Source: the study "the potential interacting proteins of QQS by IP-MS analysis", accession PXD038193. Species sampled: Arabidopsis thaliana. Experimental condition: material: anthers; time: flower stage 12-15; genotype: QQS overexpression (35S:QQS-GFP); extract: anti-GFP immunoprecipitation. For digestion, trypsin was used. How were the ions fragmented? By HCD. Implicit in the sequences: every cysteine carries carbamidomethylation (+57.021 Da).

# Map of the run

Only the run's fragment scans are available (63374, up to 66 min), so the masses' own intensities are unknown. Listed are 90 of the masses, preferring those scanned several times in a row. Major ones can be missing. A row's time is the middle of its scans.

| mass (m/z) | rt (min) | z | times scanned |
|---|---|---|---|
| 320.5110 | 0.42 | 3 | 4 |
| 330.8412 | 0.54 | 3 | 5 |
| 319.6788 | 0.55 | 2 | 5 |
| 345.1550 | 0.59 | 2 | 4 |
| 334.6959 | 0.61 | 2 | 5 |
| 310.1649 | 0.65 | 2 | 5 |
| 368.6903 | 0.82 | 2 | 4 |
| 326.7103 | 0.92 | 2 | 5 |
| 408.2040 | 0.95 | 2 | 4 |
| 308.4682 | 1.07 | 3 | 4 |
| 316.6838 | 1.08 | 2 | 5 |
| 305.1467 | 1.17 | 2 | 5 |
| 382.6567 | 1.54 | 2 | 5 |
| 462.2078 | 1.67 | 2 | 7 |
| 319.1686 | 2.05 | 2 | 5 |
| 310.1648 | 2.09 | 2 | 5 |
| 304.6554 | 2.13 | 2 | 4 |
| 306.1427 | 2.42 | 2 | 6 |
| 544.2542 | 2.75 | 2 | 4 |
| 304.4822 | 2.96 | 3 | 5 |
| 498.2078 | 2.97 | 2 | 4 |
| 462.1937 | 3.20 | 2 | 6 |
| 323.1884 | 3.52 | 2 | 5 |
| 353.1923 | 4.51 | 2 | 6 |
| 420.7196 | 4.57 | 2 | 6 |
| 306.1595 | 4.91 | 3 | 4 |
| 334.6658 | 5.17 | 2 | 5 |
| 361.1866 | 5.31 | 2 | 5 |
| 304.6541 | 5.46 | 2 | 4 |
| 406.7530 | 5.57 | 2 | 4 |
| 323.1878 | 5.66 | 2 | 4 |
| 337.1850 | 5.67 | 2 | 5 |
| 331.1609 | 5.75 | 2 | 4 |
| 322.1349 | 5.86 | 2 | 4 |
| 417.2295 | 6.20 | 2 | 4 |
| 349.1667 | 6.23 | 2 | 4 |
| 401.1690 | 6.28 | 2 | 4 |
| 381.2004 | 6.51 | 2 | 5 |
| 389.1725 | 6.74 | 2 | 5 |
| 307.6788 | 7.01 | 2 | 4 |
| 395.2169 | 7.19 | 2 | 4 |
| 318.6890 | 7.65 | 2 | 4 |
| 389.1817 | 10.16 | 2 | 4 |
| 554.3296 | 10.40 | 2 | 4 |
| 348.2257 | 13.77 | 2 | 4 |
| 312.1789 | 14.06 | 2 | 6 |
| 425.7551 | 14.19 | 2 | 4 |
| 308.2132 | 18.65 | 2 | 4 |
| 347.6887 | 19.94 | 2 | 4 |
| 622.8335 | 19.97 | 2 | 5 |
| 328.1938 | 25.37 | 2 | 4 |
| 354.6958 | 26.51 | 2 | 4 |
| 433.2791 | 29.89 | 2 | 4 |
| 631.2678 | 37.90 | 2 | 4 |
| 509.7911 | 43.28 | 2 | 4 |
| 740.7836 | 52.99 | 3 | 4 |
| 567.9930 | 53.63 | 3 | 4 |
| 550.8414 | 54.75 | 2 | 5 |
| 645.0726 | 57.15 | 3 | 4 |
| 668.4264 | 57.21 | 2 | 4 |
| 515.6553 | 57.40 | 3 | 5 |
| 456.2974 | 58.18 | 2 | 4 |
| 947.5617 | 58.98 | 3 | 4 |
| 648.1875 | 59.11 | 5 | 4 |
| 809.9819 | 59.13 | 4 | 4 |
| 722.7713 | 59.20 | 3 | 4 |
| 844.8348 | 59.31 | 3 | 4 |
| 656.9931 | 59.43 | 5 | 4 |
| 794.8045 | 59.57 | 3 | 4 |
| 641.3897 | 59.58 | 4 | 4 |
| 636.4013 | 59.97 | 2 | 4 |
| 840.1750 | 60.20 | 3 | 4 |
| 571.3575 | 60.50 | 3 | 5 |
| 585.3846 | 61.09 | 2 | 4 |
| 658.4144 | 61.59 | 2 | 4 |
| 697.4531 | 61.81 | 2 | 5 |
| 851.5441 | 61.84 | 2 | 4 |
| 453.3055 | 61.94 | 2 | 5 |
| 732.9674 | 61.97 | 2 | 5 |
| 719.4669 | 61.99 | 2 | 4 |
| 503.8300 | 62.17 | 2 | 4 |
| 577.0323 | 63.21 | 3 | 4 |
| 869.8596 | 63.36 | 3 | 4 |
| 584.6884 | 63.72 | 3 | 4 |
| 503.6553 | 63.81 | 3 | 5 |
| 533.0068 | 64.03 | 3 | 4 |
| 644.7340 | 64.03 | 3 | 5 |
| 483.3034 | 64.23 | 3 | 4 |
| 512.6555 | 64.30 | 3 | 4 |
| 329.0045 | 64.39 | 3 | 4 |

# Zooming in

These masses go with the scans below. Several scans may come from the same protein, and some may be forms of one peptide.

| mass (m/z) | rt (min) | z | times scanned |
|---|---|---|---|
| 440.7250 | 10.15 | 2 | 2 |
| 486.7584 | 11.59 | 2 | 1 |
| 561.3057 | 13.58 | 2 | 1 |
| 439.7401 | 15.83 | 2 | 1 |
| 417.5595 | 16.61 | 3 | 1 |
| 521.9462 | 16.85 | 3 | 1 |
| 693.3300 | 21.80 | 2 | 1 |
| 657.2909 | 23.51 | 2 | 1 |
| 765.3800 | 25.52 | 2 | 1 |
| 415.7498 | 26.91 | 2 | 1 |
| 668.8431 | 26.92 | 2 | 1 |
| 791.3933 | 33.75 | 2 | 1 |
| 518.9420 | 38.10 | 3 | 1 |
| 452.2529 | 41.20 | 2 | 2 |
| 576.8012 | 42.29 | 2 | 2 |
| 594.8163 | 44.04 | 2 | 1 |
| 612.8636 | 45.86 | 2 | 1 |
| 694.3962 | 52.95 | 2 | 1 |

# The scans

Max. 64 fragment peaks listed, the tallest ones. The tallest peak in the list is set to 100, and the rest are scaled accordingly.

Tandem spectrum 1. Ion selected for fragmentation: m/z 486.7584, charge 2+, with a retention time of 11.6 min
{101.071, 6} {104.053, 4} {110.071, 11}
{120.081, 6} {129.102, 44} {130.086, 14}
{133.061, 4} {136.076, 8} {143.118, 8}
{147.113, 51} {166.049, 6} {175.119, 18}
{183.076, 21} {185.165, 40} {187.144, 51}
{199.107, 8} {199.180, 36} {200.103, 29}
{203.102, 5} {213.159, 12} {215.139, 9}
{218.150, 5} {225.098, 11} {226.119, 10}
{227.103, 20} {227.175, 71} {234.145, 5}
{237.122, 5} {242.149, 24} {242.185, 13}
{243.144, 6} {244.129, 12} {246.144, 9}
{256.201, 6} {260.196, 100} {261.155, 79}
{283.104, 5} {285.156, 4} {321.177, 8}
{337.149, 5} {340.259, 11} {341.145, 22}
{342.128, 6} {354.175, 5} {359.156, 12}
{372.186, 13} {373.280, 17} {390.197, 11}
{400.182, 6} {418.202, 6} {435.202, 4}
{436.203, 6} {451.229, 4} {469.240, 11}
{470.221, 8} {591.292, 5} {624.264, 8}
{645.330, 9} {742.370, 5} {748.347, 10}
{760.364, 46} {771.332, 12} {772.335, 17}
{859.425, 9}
Peptide call: IVDNIQDR
Posterior probability: 90%
Could also be: none found
Protein: ATP-dependent 6-phosphofructokinase 6 (PFK6, Q9M076) (or a close relative)
Peak assignments: 760.364 is y6; 185.165 is a2; 175.119 is y1; 213.159 is b2; 859.425 is y7; 645.330 is y5; 101.071 is imm Q; 418.202 is y3
Probable co-eluting peptide: AQFGMDSSK, charge 2, m/z 485.72; its peaks: 147.113 is y1; 200.103 is b2; 234.145 is y2; 321.177 is y3; 436.203 is y4; 624.264 is y6; 771.332 is y7

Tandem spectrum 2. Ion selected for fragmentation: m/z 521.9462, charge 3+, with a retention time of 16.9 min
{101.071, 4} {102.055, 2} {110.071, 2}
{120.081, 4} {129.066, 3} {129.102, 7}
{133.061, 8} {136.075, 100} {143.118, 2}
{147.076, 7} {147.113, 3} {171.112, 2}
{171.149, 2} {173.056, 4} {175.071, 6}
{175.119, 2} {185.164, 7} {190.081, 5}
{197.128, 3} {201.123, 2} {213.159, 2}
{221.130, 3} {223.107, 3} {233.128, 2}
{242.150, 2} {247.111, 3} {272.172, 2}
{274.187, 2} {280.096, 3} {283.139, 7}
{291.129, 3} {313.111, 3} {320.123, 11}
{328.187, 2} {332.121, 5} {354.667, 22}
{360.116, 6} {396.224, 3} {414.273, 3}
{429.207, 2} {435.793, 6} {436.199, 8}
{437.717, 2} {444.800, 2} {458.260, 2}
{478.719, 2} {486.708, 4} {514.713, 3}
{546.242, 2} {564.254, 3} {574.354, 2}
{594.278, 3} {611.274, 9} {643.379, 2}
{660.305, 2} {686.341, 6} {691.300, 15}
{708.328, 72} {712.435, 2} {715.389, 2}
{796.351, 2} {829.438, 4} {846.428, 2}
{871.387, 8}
Peptide call: HPNSQIQNAAVSAVK
Posterior probability: 90%
Could also be: none found
Protein: Tubulin-folding cofactor D (TFCD, Q8L5R3)
Peak assignments: 436.199 is b4; 129.102 is y1-H2O; 101.071 is imm Q; 147.113 is y1; 564.254 is b5; 660.305 is b6-NH3; 110.071 is imm H; 574.354 is y6; 546.242 is b5-H2O

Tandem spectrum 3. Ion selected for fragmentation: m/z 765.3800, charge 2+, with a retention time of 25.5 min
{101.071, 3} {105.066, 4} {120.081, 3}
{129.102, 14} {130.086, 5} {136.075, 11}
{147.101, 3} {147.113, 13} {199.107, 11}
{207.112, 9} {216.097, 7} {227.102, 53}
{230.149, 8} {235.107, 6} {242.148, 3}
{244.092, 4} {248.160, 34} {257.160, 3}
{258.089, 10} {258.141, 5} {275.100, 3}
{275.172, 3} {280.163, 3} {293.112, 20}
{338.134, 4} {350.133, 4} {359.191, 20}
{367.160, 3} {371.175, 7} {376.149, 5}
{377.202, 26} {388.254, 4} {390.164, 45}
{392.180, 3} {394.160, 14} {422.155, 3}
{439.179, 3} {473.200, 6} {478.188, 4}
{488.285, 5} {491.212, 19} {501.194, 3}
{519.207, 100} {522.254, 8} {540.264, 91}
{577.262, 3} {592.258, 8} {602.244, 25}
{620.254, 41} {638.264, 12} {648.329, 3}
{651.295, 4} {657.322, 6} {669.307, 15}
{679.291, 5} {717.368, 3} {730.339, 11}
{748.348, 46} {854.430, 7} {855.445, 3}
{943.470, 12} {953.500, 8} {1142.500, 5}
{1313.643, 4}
Peptide call: AYDQVVHDVDLQK
Posterior probability: 90%
Could also be: none found
Protein: 1-deoxy-D-xylulose-5-phosphate synthase, chloroplastic (DXS, Q38854)
Peak assignments: 359.191 is y6++; 129.102 is y1-H2O; 147.113 is y1; 136.075 is imm Y; 207.112 is a2; 953.500 is y8; 854.430 is y7; 235.107 is b2; 130.086 is y1-NH3; 258.141 is y2-NH3; 1142.500 is b10; 388.254 is y3; 350.133 is b3; 478.188 is b4; 101.071 is imm Q; 577.262 is b5; 648.329 is y11++; 717.368 is y6; 275.172 is y2; 257.160 is y2-H2O

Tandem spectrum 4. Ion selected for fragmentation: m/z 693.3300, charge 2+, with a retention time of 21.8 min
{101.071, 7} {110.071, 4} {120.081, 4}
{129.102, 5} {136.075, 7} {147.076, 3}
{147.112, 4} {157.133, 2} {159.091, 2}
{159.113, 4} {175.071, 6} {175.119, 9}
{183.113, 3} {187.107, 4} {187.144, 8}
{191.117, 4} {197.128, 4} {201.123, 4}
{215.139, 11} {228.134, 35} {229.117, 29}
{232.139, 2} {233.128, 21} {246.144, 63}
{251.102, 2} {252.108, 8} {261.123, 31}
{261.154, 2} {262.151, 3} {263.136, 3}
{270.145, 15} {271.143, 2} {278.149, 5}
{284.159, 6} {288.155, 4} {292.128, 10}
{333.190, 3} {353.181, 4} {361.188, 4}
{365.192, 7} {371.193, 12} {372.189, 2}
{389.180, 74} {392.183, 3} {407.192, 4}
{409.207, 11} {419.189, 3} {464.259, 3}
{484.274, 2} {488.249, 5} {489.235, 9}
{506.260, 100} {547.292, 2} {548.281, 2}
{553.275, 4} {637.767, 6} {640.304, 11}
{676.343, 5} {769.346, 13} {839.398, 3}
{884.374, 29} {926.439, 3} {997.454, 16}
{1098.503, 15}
Peptide call: SSLTLDESYQSR
Posterior probability: 99%
Could also be: none found
Protein: Hydroxymethylglutaryl-CoA synthase (HMGS, P54873)
Peak assignments: 884.374 is y7; 997.454 is y8; 1098.503 is y9; 270.145 is b3-H2O; 769.346 is y6; 371.193 is b4-H2O; 640.304 is y5; 175.119 is y1; 136.075 is imm Y; 101.071 is imm Q; 175.071 is b2; 553.275 is y4; 288.155 is b3; 262.151 is y2; 147.076 is a2; 484.274 is b5-H2O

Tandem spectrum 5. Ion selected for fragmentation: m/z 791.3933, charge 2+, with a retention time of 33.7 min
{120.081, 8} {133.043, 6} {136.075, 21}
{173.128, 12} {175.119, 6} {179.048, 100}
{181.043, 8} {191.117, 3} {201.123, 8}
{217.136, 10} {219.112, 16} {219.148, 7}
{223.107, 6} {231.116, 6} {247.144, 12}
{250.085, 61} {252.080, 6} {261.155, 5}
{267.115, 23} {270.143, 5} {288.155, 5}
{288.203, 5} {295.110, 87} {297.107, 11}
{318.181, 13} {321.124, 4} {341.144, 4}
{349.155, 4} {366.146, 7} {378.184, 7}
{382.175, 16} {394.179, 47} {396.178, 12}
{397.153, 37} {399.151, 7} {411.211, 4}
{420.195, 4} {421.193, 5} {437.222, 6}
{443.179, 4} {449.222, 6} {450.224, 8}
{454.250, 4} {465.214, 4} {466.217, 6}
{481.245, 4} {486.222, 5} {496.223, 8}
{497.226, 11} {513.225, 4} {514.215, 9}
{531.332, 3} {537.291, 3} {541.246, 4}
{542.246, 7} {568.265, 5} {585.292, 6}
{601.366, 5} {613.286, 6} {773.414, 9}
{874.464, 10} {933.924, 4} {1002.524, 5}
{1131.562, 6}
Peptide call: SLSYEQTGDLAEIR
Posterior probability: 90%
Could also be: none found
Protein: 26S proteasome non-ATPase regulatory subunit 3 homolog A (RPN3A, Q9LNU4)
Peak assignments: 136.075 is imm Y; 173.128 is a2; 874.464 is y8; 773.414 is y7; 201.123 is b2; 175.119 is y1; 1131.562 is y10; 1002.524 is y9; 270.143 is b3-H2O; 288.155 is b3; 601.366 is y5; 288.203 is y2

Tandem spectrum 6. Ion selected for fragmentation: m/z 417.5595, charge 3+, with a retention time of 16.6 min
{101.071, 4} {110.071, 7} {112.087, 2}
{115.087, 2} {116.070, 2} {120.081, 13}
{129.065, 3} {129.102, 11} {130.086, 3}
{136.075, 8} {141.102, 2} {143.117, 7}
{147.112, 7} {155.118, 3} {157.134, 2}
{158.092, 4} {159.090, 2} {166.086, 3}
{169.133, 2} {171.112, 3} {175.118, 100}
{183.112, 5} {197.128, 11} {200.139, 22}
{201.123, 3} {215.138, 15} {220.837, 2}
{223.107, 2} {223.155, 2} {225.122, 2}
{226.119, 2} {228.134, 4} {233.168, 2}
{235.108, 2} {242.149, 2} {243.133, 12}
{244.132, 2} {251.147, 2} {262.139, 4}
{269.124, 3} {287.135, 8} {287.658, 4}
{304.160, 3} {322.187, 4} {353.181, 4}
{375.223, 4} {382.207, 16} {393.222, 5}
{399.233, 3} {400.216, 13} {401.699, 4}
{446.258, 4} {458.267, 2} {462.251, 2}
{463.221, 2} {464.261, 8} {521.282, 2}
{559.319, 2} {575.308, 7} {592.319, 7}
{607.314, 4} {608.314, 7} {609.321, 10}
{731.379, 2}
Peptide call: QIGGPMHQLAAK
Posterior probability: 60%
Could also be: none found
Protein: 1-deoxy-D-xylulose-5-phosphate synthase, chloroplastic (DXS, Q38854), if the peptide is right
Peak assignments: 200.139 is y2-H2O; 129.102 is y1-H2O; 110.071 is imm H; 147.112 is y1; 101.071 is a1; 130.086 is y1-NH3; 201.123 is y2-NH3; 225.122 is b2-NH3; 242.149 is b2

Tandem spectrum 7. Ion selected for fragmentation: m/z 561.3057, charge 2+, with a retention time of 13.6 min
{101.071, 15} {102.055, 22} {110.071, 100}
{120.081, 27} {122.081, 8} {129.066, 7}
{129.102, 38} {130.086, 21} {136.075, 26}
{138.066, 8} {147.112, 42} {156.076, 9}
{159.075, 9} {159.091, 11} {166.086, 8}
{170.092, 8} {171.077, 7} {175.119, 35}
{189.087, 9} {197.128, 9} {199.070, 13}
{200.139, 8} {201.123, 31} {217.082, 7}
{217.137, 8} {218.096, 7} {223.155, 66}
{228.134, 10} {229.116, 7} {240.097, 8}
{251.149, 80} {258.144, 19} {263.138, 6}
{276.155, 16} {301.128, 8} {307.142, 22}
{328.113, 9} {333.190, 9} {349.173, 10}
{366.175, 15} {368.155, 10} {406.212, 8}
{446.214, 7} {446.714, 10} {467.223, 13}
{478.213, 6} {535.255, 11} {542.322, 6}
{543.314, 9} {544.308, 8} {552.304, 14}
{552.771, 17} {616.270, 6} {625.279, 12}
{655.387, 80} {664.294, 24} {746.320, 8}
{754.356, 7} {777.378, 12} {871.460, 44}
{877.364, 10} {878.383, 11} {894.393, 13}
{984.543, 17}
Peptide call: HLTDPNVAVR
Posterior probability: 99%
Could also be: none found
Protein: Tubulin-folding cofactor D (TFCD, Q8L5R3)
Peak assignments: 110.071 is imm H; 251.149 is b2; 655.387 is y6; 223.155 is a2; 871.460 is y8; 175.119 is y1; 984.543 is y9; 552.304 is parent-H2O++; 467.223 is b4
Probable co-eluting peptide: ESEIEEVCK, charge 2, m/z 561.75; its peaks: 147.112 is y1; 217.082 is b2; 307.142 is y2; 406.212 is y3; 535.255 is y4; 664.294 is y5; 777.378 is y6

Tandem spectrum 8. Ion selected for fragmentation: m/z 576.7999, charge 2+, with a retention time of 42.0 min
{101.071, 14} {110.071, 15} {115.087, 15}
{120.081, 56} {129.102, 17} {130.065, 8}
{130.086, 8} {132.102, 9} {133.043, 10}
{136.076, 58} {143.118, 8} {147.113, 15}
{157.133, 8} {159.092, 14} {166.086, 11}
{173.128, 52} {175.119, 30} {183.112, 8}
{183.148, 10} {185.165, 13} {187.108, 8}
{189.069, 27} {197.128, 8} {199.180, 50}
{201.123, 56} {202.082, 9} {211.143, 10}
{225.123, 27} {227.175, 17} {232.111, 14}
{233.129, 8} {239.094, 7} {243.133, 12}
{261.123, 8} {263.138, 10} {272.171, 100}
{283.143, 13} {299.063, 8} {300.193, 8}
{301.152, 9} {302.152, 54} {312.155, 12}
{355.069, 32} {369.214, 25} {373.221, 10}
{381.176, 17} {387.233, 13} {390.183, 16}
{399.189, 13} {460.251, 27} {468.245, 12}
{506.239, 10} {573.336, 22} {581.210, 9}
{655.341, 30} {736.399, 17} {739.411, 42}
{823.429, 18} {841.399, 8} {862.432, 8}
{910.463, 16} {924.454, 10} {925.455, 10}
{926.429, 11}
Peptide call: (ac)-SLSSYLSPTR
Posterior probability: 99%
Could also be: none found
Protein: hypothetical protein (At4g33180, A0A178UY55)
Peak assignments: 136.076 is imm Y; 175.119 is y1; 225.123 is b2-H2O; 460.251 is y4; 573.336 is y5; 823.429 is y7; 736.399 is y6; 910.463 is y8; 399.189 is b4-H2O; 312.155 is b3-H2O; 243.133 is b2; 373.221 is y3

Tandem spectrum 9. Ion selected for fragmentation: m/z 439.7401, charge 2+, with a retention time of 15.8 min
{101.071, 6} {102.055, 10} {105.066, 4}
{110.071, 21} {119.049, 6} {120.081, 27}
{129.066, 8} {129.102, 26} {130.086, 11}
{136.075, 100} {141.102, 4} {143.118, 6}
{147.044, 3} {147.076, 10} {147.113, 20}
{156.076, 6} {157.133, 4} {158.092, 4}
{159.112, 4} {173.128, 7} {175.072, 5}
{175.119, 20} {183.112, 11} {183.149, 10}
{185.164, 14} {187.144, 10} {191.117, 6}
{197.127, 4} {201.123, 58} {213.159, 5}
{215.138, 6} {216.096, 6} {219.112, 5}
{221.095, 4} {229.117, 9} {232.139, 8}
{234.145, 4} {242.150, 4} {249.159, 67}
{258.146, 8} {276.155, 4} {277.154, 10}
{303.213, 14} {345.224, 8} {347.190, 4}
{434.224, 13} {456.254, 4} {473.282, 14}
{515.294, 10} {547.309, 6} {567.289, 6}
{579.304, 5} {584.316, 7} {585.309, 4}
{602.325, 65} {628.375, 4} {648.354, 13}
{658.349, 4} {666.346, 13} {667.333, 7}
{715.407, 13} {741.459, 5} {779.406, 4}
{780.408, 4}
Peptide call: YIEQLGR
Posterior probability: 99%
Could also be: none found
Protein: Ubiquitin carboxyl-terminal hydrolase 3 (UBP3, O24454)
Peak assignments: 136.075 is imm Y; 249.159 is a2; 602.325 is y5; 175.119 is y1; 473.282 is y4; 715.407 is y6; 277.154 is b2; 102.055 is imm E; 232.139 is y2; 345.224 is y3; 584.316 is y5-H2O; 101.071 is imm Q; 456.254 is y4-NH3; 242.150 is int QL; 158.092 is y1-NH3

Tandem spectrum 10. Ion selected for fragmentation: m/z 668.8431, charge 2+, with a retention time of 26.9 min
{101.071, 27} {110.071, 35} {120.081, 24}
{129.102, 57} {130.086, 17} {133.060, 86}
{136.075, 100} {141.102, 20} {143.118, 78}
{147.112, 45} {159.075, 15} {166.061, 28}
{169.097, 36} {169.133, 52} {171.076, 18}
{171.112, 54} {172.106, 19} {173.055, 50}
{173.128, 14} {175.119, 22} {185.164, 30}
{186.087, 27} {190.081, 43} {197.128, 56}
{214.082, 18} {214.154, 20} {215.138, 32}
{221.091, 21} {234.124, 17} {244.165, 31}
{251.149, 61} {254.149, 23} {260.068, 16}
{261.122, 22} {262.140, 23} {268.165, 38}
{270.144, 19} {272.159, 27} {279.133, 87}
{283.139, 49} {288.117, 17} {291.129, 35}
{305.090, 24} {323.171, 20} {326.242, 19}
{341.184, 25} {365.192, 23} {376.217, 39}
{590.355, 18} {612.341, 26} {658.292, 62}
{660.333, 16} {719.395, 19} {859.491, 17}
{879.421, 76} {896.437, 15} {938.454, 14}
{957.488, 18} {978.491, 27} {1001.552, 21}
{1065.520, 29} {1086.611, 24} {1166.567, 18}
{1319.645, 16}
Peptide call: GLTSVCETLTQK
Posterior probability: 99%
Could also be: none found
Protein: Tubulin-folding cofactor D (TFCD, Q8L5R3)
Peak assignments: 143.118 is a2; 879.421 is y7; 129.102 is y1-H2O; 171.112 is b2; 147.112 is y1; 376.217 is y3; 244.165 is a3; 1065.520 is y9; 101.071 is imm Q; 272.159 is b3; 978.491 is y8; 341.184 is b4-H2O; 254.149 is b3-H2O; 719.395 is y6; 590.355 is y5; 1166.567 is y10; 130.086 is y1-NH3; 660.333 is parent-NH3++

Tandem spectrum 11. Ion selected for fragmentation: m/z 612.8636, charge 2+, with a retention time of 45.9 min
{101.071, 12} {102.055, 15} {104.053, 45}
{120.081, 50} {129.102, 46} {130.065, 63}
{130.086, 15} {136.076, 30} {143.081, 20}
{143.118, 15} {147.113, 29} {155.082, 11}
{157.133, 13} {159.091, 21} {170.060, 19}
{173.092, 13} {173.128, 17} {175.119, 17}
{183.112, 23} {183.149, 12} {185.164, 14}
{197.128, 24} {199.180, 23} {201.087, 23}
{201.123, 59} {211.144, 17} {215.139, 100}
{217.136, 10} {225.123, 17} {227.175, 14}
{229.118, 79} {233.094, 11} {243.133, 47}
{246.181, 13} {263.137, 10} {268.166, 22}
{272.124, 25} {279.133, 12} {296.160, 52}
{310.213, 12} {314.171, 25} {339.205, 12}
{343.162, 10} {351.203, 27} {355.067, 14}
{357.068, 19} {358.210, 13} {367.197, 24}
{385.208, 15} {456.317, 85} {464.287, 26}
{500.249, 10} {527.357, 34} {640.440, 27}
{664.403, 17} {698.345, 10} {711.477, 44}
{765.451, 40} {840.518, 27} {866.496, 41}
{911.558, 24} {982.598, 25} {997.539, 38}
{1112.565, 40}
Peptide call: ELAAEALAPLVK
Posterior probability: 99%
Could also be: none found
Protein: Tubulin-folding cofactor D (TFCD, Q8L5R3)
Peak assignments: 215.139 is a2; 456.317 is y4; 296.160 is b3-H2O; 243.133 is b2; 129.102 is y1-H2O; 711.477 is y7; 527.357 is y5; 147.113 is y1; 640.440 is y6; 840.518 is y8; 314.171 is b3; 272.124 is int AAE; 982.598 is y10; 911.558 is y9; 367.197 is b4-H2O; 225.123 is b2-H2O; 385.208 is b4; 102.055 is a1; 130.086 is y1-NH3; 246.181 is y2; 310.213 is int PLV; 343.162 is int AAEA
Probable co-eluting peptide: IDMTTTVLGFK, charge 2, m/z 613.33; its peaks: 229.118 is b2; 351.203 is y3; 464.287 is y4; 664.403 is y6; 765.451 is y7; 866.496 is y8; 997.539 is y9; 1112.565 is y10

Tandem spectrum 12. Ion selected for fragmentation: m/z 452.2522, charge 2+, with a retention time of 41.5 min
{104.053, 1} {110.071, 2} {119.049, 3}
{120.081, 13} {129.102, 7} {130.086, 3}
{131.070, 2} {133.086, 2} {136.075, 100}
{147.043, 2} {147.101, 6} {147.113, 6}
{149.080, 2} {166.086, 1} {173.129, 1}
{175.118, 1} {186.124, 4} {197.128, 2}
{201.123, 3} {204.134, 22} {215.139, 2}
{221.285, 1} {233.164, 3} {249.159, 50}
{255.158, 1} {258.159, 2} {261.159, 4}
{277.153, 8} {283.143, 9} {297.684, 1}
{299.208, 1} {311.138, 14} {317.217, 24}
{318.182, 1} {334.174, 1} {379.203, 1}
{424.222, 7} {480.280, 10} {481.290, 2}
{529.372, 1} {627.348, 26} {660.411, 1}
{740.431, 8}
Peptide call: YLFYLGK
Posterior probability: 99%
Could also be: none found
Protein: 26S proteasome non-ATPase regulatory subunit 3 homolog A (RPN3A, Q9LNU4) (or a close relative)
Peak assignments: 136.075 is imm Y; 249.159 is a2; 627.348 is y5; 317.217 is y3; 204.134 is y2; 311.138 is int FY; 120.081 is imm F; 480.280 is y4; 283.143 is int FY-CO; 277.153 is b2; 740.431 is y6; 129.102 is y1-H2O; 424.222 is b3; 147.113 is y1; 186.124 is y2-H2O; 261.159 is int LF; 130.086 is y1-NH3; 233.164 is int LF-CO; 334.174 is int YLG; 299.208 is y3-H2O

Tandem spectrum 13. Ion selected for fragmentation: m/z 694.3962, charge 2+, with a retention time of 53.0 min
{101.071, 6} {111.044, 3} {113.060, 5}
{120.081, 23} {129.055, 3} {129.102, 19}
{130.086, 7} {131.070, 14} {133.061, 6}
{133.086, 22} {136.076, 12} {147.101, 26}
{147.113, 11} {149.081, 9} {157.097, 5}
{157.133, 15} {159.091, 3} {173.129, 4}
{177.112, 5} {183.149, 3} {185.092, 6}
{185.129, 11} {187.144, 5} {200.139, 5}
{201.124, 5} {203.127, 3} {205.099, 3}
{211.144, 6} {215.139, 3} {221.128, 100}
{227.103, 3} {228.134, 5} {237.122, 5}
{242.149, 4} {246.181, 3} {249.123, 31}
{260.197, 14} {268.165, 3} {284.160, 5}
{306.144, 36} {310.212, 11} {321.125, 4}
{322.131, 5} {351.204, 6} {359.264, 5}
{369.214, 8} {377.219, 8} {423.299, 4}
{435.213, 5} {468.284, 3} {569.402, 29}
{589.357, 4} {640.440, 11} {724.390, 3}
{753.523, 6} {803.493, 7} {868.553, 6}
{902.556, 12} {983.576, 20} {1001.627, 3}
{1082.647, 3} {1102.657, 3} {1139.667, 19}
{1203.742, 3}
Peptide call: TFGVDDLAPLVLK
Posterior probability: 99%
Could also be: none found
Protein: Tubulin-folding cofactor D (TFCD, Q8L5R3)
Peak assignments: 221.128 is a2; 306.144 is b3; 249.123 is b2; 569.402 is y5; 120.081 is imm F; 983.576 is y9; 129.102 is y1-H2O; 1139.667 is y11; 157.133 is int LA-CO; 260.197 is y2; 310.212 is int PLV; 640.440 is y6; 147.113 is y1; 185.129 is int LA; 130.086 is y1-NH3; 868.553 is y8; 753.523 is y7; 211.144 is int PL; 359.264 is y3; 157.097 is int GV; 423.299 is int PLVL; 183.149 is int PL-CO; 205.099 is int FG; 1082.647 is y10

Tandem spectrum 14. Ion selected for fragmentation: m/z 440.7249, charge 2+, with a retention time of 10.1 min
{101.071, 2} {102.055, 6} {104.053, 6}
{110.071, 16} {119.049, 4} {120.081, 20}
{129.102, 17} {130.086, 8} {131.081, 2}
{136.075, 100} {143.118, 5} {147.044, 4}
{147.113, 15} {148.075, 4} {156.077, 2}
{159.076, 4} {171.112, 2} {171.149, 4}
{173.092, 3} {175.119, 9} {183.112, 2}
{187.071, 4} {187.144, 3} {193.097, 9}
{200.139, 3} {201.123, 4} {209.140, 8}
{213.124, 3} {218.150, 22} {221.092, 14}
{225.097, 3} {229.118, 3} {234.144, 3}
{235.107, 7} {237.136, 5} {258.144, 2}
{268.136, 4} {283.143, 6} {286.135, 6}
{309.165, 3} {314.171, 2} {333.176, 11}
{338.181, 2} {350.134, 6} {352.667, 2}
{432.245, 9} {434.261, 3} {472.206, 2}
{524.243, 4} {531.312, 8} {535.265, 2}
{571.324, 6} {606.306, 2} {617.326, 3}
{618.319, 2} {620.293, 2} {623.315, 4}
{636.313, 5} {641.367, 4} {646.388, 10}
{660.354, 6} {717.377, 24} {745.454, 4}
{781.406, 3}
Peptide call: YGEVVDAK
Posterior probability: 99%
Could also be: none found
Protein: Glycine-rich RNA-binding protein 5, mitochondrial (RBG5, Q9C909)
Peak assignments: 136.075 is imm Y; 717.377 is y7; 218.150 is y2; 129.102 is y1-H2O; 147.113 is y1; 221.092 is b2; 333.176 is y3; 432.245 is y4; 193.097 is a2; 531.312 is y5; 130.086 is y1-NH3; 660.354 is y6; 350.134 is b3; 102.055 is imm E; 201.123 is y2-NH3; 159.076 is int GE-CO; 187.071 is int GE; 200.139 is y2-H2O; 229.118 is int EV; 314.171 is int VVD

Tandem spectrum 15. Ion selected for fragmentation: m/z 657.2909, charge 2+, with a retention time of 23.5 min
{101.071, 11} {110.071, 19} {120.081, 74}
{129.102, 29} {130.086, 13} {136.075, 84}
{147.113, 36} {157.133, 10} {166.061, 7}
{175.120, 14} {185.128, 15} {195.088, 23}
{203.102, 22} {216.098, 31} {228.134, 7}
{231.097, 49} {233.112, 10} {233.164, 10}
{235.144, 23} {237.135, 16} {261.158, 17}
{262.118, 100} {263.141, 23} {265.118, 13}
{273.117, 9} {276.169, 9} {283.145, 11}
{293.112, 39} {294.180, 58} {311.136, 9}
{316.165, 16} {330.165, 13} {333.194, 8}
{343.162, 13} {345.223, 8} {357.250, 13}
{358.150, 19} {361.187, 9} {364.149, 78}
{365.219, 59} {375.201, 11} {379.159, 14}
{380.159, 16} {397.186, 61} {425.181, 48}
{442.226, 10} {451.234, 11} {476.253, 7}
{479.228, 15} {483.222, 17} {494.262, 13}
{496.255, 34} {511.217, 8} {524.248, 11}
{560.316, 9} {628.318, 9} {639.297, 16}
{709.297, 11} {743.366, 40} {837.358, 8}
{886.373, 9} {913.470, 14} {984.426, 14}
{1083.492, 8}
Peptide call: TEVFQAECMAK
Posterior probability: 90%
Could also be: none found
Protein: hypothetical protein (At4g33180, A0A178UY55)
Peak assignments: 120.081 is imm F; 231.097 is b2; 147.113 is y1; 129.102 is y1-H2O; 203.102 is a2; 984.426 is y8; 130.086 is y1-NH3; 330.165 is b3; 101.071 is imm Q; 709.297 is y6; 1083.492 is y9; 837.358 is y7

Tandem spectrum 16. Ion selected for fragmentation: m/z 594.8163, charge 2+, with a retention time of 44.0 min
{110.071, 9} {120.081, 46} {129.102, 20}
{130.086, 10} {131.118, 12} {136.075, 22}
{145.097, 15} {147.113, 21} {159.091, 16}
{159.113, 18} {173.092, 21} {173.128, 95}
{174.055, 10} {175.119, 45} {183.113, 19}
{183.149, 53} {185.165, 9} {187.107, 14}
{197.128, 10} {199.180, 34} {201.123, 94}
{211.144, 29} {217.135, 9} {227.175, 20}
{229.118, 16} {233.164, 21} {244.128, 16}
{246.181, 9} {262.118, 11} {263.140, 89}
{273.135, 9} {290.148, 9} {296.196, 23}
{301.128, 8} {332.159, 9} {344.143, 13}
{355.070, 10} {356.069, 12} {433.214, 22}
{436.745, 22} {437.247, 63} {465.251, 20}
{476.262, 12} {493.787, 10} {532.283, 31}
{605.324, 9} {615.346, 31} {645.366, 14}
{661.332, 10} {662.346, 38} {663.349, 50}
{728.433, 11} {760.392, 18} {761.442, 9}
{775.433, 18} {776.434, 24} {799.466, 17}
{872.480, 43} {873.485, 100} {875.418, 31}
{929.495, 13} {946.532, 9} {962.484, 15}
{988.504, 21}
Peptide call: SLLDDIVSNGR
Posterior probability: 99%
Could also be: none found
Protein: Tubulin-folding cofactor D (TFCD, Q8L5R3)
Peak assignments: 173.128 is a2; 201.123 is b2; 175.119 is y1; 532.283 is y5; 875.418 is y8; 296.196 is b3-H2O; 433.214 is y4; 988.504 is y9; 183.113 is b2-H2O; 760.392 is y7; 645.366 is y6; 344.143 is int LDD

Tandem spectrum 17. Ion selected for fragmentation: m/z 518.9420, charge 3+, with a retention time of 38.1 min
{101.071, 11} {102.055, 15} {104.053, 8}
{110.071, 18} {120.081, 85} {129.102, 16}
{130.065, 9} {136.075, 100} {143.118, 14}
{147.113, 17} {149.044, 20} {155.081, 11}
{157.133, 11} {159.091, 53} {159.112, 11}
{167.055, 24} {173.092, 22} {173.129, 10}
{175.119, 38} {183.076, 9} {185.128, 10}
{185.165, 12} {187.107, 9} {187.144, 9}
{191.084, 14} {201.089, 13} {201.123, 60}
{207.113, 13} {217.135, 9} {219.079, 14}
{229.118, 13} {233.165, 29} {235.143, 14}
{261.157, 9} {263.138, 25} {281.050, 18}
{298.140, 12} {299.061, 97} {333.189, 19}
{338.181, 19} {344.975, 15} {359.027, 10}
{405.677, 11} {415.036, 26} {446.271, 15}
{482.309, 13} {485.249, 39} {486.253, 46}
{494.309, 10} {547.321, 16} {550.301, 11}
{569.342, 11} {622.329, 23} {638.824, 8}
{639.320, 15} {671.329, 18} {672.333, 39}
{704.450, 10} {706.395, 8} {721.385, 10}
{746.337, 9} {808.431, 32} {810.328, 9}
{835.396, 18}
Peptide call: IFQTMIDHSPLPR
Posterior probability: 90%
Could also be: none found
Protein: Berberine bridge enzyme-like 16 (At2g34810, O64745)
Peak assignments: 120.081 is imm F; 175.119 is y1; 233.165 is a2; 110.071 is imm H; 639.320 is y11-NH3++; 482.309 is y4; 569.342 is y5; 101.071 is imm Q; 261.157 is b2; 638.824 is y11-H2O++; 104.053 is imm M; 706.395 is y6

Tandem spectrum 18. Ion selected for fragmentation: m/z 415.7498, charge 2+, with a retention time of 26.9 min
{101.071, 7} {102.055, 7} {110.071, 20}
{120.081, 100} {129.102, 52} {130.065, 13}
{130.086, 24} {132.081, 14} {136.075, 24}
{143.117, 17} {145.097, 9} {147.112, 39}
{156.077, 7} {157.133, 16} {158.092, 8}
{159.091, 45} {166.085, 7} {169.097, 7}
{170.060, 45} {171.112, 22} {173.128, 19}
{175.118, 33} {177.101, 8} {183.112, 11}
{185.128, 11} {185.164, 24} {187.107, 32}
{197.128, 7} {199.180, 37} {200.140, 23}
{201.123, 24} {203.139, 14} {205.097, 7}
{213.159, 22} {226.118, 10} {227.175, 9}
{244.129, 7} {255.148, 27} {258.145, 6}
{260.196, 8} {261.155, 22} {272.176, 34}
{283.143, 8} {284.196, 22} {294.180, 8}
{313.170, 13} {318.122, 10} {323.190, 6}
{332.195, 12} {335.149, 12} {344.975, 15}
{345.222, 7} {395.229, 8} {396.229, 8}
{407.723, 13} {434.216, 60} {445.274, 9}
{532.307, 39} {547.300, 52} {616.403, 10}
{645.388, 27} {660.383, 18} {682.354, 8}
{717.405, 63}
Peptide call: LGLIVCR
Posterior probability: 99%
Could also be: none found
Protein: Sm-like protein LSM7 (LSM7, Q9SI54)
Peak assignments: 717.405 is y6; 434.216 is y3; 547.300 is y4; 175.118 is y1; 171.112 is b2; 284.196 is b3; 660.383 is y5; 143.117 is a2; 335.149 is y2; 318.122 is y2-NH3; 158.092 is y1-NH3

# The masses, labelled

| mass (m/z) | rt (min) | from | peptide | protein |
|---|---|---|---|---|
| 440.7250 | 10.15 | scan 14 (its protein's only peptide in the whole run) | YGEVVDAK | RBG5 (rests on one peptide) |
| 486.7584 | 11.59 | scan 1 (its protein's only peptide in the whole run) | IVDNIQDR | PFK6 (or a close relative) (rests on one peptide) |
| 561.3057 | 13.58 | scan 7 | HLTDPNVAVR | TFCD |
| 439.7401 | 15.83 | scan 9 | YIEQLGR | UBP3 |
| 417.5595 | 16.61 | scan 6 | QIGGPMHQLAAK (uncertain) | DXS, if the peptide is right |
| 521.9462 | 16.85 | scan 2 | HPNSQIQNAAVSAVK | TFCD |
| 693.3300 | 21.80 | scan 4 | SSLTLDESYQSR | HMGS |
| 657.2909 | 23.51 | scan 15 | TEVFQAECMAK | hypothetical protein (A0A178UY55) |
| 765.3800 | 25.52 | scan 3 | AYDQVVHDVDLQK | DXS |
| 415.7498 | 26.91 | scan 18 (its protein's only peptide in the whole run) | LGLIVCR | LSM7 (rests on one peptide) |
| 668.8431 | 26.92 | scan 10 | GLTSVCETLTQK | TFCD |
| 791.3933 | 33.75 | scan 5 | SLSYEQTGDLAEIR | RPN3A |
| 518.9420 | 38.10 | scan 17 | IFQTMIDHSPLPR | At2g34810 |
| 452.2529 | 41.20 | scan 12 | YLFYLGK | RPN3A (or a close relative) |
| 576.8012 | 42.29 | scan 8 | (ac)-SLSSYLSPTR | hypothetical protein (A0A178UY55) |
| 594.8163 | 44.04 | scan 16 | SLLDDIVSNGR | TFCD |
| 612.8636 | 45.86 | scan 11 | ELAAEALAPLVK | TFCD |
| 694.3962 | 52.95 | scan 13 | TFGVDDLAPLVLK | TFCD |

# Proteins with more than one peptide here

- Scans 2, 7, 10, 11, 13 and 16: 6 peptides of Tubulin-folding cofactor D (TFCD, Q8L5R3). These scans cover residues 49-59, 205-217, 618-629, 741-755, 779-788 and 838-849 of its 1254 residues.
- Scans 5 and 12: 2 peptides of 26S proteasome non-ATPase regulatory subunit 3 homolog A (RPN3A, Q9LNU4). These scans cover residues 169-182 and 242-248 of its 488 residues. 1 of the peptides could also come from a close relative.
- Scans 8 and 15: 2 peptides of hypothetical protein (At4g33180, A0A178UY55). These scans cover residues 2-11 and 105-115 of its 307 residues.